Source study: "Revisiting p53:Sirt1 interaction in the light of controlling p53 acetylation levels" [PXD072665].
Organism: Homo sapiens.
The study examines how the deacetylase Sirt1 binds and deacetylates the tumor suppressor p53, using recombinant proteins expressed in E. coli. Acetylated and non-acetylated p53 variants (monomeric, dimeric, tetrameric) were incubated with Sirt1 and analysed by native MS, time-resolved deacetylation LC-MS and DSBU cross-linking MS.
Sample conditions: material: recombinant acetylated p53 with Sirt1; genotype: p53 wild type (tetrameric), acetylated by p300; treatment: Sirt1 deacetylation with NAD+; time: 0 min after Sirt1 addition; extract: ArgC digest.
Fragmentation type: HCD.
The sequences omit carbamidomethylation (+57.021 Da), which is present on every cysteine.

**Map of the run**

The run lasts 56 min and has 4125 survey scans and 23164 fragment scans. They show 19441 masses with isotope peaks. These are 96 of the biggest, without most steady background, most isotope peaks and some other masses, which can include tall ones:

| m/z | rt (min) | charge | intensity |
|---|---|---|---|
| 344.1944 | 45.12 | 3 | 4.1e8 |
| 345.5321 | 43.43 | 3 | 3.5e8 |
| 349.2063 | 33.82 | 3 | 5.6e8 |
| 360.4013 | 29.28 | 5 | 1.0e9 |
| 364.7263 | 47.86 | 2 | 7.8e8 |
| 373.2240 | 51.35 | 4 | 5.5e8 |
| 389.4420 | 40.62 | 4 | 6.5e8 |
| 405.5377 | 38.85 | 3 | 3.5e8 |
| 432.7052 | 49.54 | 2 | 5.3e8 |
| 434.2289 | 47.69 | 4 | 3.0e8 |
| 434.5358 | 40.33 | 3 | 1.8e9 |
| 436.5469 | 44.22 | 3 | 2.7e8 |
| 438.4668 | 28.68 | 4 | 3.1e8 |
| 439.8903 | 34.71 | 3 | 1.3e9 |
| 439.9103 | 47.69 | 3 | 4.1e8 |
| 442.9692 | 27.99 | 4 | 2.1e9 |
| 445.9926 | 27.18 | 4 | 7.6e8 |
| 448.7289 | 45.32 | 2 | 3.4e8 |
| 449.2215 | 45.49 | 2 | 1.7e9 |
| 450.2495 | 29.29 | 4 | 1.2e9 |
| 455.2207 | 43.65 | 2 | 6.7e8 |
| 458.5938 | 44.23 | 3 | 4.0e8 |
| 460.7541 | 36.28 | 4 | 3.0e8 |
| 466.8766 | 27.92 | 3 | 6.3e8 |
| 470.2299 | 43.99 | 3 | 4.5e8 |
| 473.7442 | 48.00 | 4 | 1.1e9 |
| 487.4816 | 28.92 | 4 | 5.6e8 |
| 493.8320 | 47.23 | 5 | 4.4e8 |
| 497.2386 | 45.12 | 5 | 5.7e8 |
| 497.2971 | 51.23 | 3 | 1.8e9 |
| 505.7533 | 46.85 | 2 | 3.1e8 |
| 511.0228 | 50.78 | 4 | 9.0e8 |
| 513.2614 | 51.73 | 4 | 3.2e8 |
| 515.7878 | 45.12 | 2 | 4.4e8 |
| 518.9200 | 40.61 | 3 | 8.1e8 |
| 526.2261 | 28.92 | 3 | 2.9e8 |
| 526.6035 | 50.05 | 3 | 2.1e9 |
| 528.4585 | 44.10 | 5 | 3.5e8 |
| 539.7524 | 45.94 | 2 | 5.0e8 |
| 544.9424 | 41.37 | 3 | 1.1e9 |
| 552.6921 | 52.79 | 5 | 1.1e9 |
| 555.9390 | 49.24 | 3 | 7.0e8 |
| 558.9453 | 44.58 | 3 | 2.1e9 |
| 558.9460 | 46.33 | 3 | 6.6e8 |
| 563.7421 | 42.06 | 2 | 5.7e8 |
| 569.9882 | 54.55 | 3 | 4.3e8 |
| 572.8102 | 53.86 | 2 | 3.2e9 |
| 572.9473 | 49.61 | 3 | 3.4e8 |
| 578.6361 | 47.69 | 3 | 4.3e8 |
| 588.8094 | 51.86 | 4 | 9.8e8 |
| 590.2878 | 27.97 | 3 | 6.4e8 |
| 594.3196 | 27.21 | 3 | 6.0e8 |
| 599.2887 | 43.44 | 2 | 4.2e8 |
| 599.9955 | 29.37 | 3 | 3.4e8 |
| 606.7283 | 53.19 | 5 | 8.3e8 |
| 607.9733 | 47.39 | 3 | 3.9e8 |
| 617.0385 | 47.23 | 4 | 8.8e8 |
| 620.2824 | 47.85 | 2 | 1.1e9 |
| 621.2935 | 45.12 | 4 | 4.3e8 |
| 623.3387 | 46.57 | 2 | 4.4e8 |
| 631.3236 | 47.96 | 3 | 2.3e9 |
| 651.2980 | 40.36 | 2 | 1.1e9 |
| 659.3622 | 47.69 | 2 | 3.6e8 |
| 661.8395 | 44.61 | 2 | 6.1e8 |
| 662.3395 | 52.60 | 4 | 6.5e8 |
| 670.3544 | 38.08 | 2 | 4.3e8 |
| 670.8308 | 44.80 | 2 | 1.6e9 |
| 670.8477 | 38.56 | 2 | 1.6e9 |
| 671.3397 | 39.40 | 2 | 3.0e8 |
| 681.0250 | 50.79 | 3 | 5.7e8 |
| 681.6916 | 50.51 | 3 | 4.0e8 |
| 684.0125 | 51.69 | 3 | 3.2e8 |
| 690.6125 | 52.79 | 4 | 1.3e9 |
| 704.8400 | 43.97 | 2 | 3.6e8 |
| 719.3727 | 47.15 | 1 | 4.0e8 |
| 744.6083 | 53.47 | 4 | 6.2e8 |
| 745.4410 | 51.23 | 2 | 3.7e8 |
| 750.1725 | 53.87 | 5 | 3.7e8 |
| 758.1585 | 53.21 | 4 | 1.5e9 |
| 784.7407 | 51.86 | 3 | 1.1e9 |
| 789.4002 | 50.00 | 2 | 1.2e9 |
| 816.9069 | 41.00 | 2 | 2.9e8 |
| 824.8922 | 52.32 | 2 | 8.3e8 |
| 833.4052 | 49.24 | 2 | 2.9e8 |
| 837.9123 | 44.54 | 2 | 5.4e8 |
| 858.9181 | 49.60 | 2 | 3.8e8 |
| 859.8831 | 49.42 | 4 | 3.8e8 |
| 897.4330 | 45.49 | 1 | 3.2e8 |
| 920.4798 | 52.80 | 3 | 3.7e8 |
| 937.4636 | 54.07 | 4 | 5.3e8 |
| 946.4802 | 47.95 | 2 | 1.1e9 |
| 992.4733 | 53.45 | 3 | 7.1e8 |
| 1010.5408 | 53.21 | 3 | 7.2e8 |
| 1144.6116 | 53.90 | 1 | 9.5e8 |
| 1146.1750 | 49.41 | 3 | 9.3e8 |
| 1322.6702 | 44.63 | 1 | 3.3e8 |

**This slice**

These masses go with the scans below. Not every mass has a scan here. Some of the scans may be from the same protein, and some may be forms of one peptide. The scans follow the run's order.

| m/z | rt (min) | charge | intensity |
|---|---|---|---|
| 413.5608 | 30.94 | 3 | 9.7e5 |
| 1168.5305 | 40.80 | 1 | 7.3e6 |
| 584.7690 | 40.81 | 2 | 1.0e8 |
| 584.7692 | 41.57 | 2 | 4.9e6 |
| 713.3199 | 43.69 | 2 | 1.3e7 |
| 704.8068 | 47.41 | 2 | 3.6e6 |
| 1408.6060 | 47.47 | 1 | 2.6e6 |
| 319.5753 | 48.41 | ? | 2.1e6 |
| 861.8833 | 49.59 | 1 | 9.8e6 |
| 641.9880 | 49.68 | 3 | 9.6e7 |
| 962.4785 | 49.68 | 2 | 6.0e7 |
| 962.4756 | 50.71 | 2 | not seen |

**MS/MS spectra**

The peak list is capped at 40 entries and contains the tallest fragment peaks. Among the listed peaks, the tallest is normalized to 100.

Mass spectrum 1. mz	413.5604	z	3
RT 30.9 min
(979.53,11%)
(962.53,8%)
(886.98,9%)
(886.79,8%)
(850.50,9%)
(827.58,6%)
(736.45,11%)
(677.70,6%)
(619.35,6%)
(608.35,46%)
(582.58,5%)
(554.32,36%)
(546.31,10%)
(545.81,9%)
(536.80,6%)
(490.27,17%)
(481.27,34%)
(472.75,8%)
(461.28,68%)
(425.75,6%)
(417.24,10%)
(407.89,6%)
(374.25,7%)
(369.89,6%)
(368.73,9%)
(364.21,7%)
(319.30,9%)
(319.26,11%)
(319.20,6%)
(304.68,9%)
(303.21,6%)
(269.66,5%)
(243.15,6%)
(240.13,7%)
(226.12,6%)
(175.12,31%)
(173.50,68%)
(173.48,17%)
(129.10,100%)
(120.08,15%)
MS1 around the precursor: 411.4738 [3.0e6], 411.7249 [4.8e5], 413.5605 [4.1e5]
Sequence: unassigned

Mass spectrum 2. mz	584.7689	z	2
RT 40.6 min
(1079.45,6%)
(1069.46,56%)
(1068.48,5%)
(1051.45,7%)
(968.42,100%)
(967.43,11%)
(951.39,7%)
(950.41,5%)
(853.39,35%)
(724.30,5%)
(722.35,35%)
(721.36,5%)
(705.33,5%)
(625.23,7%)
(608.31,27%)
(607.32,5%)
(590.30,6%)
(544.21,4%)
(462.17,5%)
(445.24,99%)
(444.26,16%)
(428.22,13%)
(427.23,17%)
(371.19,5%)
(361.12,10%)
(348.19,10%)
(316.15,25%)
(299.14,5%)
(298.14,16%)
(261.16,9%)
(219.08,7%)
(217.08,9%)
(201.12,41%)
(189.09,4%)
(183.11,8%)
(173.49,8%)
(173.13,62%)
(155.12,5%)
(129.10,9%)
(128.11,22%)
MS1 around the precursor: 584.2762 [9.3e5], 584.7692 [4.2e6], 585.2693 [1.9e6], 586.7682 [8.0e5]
Sequence: VTDMNYPSNK
Posterior probability: 0.99
Peak labels: 261.16 (y2) | 348.19 (y3) | 445.24 (y4) | 608.31 (y5) | 722.35 (y6) | 853.39 (y7) | 968.42 (y8) | 1069.46 (y9) | 201.12 (b2) | 316.15 (b3) | 724.30 (b6) | 129.10 (y1-H2O) | 427.23 (y4-H2O) | 428.22 (y4-NH3) | 590.30 (y5-H2O) | 705.33 (y6-NH3) | 950.41 (y8-H2O) | 951.39 (y8-NH3) | 1051.45 (y9-H2O) | 183.11 (b2-H2O) | 298.14 (b3-H2O) | 544.21 (b5-NH3) | 173.13 (a2) | 189.09 (int. TD-CO) | 217.08 (int. TD) | 299.14 (int. PSN) | 361.12 (int. DMN) | 462.17 (int. TDMN)

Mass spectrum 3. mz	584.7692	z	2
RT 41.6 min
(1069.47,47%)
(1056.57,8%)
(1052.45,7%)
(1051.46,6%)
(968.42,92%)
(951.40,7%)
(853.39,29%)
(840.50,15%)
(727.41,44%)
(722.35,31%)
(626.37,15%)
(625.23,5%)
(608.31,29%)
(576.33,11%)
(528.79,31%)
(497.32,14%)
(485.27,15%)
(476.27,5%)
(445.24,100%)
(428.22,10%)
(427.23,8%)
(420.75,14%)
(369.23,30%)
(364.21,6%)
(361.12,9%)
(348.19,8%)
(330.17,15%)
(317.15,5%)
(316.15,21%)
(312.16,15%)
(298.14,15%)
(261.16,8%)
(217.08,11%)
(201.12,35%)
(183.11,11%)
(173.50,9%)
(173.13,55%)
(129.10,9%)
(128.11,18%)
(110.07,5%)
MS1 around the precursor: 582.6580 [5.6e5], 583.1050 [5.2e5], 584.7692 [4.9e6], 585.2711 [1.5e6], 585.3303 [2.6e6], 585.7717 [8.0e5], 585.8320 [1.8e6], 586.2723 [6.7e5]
The same precursor as scan 2. Recurring here: that scan's y2, y3, y4, y5, y6, y7, y8 and y9.
Sequence: VTDMNYPSNK
Posterior probability: 0.99
Peak labels: 261.16 (y2) | 348.19 (y3) | 445.24 (y4) | 608.31 (y5) | 722.35 (y6) | 853.39 (y7) | 968.42 (y8) | 1069.47 (y9) | 201.12 (b2) | 316.15 (b3) | 129.10 (y1-H2O) | 427.23 (y4-H2O) | 428.22 (y4-NH3) | 951.40 (y8-NH3) | 1051.46 (y9-H2O) | 1052.45 (y9-NH3) | 183.11 (b2-H2O) | 298.14 (b3-H2O) | 173.13 (a2) | 217.08 (int. TD) | 361.12 (int. DMN)

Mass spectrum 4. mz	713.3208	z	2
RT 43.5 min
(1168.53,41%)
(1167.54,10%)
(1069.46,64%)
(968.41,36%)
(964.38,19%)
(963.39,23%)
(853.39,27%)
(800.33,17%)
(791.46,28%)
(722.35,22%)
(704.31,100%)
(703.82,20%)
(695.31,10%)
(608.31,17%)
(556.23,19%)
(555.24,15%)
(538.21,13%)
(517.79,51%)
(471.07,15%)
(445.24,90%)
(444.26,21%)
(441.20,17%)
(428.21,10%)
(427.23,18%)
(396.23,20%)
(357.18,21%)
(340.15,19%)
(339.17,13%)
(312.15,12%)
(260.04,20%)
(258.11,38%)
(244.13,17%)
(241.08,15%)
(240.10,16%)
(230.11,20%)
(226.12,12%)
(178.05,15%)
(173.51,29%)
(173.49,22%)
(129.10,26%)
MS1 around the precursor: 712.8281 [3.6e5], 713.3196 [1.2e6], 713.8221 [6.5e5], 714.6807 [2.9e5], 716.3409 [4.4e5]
Compared with scan 3, the neutral mass is about 257.10 Da heavier. Recurring here: scan 3's y4, y5, y6, y7, y8 and y9.
Sequence: QEVTDMNYPSNK
Posterior probability: 0.99
Peak labels: 445.24 (y4) | 608.31 (y5) | 722.35 (y6) | 853.39 (y7) | 968.41 (y8) | 1069.46 (y9) | 1168.53 (y10) | 258.11 (b2) | 357.18 (b3) | 129.10 (y1-H2O) | 244.13 (y2-NH3) | 427.23 (y4-H2O) | 428.21 (y4-NH3) | 240.10 (b2-H2O) | 241.08 (b2-NH3) | 339.17 (b3-H2O) | 340.15 (b3-NH3) | 441.20 (b4-NH3) | 555.24 (b5-H2O) | 556.23 (b5-NH3) | 800.33 (b7-H2O) | 963.39 (b8-H2O) | 964.38 (b8-NH3) | 230.11 (a2) | 704.31 (p-H2O^2)

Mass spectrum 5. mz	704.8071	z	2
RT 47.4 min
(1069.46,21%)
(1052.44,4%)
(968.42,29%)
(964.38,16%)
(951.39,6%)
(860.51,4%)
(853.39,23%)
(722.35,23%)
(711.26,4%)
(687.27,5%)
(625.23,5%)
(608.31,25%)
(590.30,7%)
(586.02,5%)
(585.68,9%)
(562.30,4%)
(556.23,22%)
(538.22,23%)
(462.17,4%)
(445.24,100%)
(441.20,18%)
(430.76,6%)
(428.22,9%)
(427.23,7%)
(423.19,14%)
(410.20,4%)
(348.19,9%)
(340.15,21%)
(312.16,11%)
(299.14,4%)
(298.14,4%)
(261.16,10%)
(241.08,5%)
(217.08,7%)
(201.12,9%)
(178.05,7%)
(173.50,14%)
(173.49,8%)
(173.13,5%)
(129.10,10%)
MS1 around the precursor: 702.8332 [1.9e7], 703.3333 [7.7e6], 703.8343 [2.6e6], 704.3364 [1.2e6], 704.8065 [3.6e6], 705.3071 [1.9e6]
Relative to scan 4, this peptide measures about 17.03 Da lighter. Shared peaks include that scan's y4, y5, y6, y7, y8 and y9. Moved by the same mass: scan 4's b2 to 241.08, b3 to 340.15.
Sequence: [-17.0265]-QEVTDMNYPSNK
Posterior probability: 0.99
Peak labels: 261.16 (y2) | 348.19 (y3) | 445.24 (y4) | 608.31 (y5) | 722.35 (y6) | 853.39 (y7) | 968.42 (y8) | 1069.46 (y9) | 241.08 (b2) | 340.15 (b3) | 441.20 (b4) | 556.23 (b5) | 687.27 (b6) | 964.38 (b8) | 129.10 (y1-H2O) | 427.23 (y4-H2O) | 428.22 (y4-NH3) | 590.30 (y5-H2O) | 951.39 (y8-NH3) | 1052.44 (y9-NH3) | 423.19 (b4-H2O) | 538.22 (b5-H2O) | 312.16 (a3) | 173.13 (int. VT-CO) | 201.12 (int. VT) | 217.08 (int. TD) | 299.14 (int. PSN) | 462.17 (int. TDMN)

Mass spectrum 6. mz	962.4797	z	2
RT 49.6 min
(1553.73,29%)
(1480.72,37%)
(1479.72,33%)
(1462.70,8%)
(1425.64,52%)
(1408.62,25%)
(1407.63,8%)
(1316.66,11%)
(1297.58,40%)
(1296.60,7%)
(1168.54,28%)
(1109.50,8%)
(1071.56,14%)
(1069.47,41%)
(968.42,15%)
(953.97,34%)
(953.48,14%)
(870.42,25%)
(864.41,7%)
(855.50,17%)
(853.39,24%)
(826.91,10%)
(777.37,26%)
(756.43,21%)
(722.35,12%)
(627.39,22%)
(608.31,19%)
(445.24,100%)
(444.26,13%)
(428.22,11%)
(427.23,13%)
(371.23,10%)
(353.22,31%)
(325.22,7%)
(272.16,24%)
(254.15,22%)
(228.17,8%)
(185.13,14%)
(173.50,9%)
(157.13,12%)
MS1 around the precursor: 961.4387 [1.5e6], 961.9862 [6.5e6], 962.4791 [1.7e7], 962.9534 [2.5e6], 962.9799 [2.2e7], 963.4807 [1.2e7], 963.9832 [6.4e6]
Compared with scan 4, the neutral mass is about 498.32 Da heavier. The peaks in common include scan 4's y4, y5, y6, y7, y8, y9 and y10. Moved by the same mass: that scan's b2 to 756.43 (b7 here), b3 to 855.50 (b8 here).
Sequence: AISVKQEVTDMNYPSNK
Posterior probability: 0.99
Peak labels: 445.24 (y4) | 608.31 (y5) | 722.35 (y6) | 853.39 (y7) | 968.42 (y8) | 1069.47 (y9) | 1168.54 (y10) | 1297.58 (y11) | 1425.64 (y12) | 1553.73 (y13) | 777.37 (y13^2) | 826.91 (y14^2) | 870.42 (y15^2) | 185.13 (b2) | 272.16 (b3) | 371.23 (b4) | 627.39 (b6) | 756.43 (b7) | 855.50 (b8) | 1316.66 (b12) | 1479.72 (b13) | 427.23 (y4-H2O) | 428.22 (y4-NH3) | 1407.63 (y12-H2O) | 1408.62 (y12-NH3) | 254.15 (b3-H2O) | 353.22 (b4-H2O) | 1462.70 (b13-NH3) | 157.13 (a2) | 953.48 (p-H2O^2) | 953.97 (p-NH3^2) | 228.17 (int. VK) | 1480.72 (b13+i)

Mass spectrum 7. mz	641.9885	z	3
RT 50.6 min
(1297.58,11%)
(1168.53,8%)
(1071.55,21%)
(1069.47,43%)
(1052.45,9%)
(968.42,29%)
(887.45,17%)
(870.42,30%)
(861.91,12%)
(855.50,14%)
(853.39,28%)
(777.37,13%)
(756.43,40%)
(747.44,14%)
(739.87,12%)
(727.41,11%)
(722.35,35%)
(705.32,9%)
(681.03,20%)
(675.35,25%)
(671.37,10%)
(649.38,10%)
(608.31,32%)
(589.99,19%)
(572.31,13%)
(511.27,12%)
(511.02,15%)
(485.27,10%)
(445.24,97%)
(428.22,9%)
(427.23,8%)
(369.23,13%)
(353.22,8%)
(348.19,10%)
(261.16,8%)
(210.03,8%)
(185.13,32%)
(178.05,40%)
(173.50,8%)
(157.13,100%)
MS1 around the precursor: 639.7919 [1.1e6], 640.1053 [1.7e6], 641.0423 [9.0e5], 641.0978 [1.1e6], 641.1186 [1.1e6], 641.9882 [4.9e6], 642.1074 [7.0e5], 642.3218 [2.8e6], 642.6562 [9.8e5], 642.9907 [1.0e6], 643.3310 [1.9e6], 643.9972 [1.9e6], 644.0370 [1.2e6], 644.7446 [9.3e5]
The same neutral mass as scan 6, in a different charge state. Shared peaks include that scan's y6, y7, y8, y9, y10, y11, y13^2 and y15^2.
Sequence: AISVKQEVTDMNYPSNK
Posterior probability: 0.99
Peak labels: 261.16 (y2) | 348.19 (y3) | 445.24 (y4) | 608.31 (y5) | 722.35 (y6) | 853.39 (y7) | 968.42 (y8) | 1069.47 (y9) | 1168.53 (y10) | 1297.58 (y11) | 777.37 (y13^2) | 870.42 (y15^2) | 185.13 (b2) | 756.43 (b7) | 855.50 (b8) | 427.23 (y4-H2O) | 428.22 (y4-NH3) | 705.32 (y6-NH3) | 1052.45 (y9-NH3) | 861.91 (y15-NH3^2) | 353.22 (b4-H2O) | 157.13 (a2) | 485.27 (int. VKQE)

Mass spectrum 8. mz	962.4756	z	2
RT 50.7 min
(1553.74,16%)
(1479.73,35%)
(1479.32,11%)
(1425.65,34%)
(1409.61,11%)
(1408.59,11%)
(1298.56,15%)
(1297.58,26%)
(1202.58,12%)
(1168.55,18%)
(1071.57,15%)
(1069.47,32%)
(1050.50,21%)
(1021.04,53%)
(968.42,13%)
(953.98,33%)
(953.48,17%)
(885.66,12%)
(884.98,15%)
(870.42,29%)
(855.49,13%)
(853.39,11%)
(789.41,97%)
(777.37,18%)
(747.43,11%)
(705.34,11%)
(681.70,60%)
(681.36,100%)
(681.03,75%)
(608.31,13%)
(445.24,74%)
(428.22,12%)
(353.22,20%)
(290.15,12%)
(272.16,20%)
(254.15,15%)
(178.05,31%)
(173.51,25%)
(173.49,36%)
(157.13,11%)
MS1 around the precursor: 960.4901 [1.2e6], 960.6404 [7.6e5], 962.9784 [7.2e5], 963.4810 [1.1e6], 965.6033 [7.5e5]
The same neutral mass as scan 7, in a different charge state and at about the same time. The peaks in common include that scan's y5, y7, y8, y9, y10, y11, y13^2 and y15^2.
Sequence: AISVKQEVTDMNYPSNK
Posterior probability: 0.99
Peak labels: 445.24 (y4) | 608.31 (y5) | 853.39 (y7) | 968.42 (y8) | 1069.47 (y9) | 1168.55 (y10) | 1297.58 (y11) | 1425.65 (y12) | 1553.74 (y13) | 777.37 (y13^2) | 870.42 (y15^2) | 272.16 (b3) | 855.49 (b8) | 1071.57 (b10) | 1479.73 (b13) | 428.22 (y4-NH3) | 705.34 (y6-NH3) | 1408.59 (y12-NH3) | 254.15 (b3-H2O) | 353.22 (b4-H2O) | 157.13 (a2) | 953.48 (p-H2O^2) | 953.98 (p-NH3^2)

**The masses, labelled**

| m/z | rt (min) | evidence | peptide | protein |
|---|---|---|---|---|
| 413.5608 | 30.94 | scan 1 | unknown | - |
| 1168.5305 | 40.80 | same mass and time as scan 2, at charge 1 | VTDMNYPSNK | SIRT1 |
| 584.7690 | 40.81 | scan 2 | VTDMNYPSNK | SIRT1 |
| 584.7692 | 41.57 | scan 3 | VTDMNYPSNK | SIRT1 |
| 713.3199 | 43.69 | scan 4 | QEVTDMNYPSNK | SIRT1 |
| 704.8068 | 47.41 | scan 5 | [-17.0265]-QEVTDMNYPSNK | SIRT1 |
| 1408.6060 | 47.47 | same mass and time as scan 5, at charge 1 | [-17.0265]-QEVTDMNYPSNK | SIRT1 |
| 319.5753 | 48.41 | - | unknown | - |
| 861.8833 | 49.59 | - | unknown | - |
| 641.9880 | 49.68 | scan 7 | AISVKQEVTDMNYPSNK | SIRT1 |
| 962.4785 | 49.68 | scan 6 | AISVKQEVTDMNYPSNK | SIRT1 |
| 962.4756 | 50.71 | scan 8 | AISVKQEVTDMNYPSNK | SIRT1 |

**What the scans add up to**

- Scans 2, 3, 4, 5, 6, 7 and 8: 3 peptides of NAD-dependent protein deacetylase sirtuin-1 (SIRT1, Q96EB6). These scans cover residues 730-746 of its 747 residues.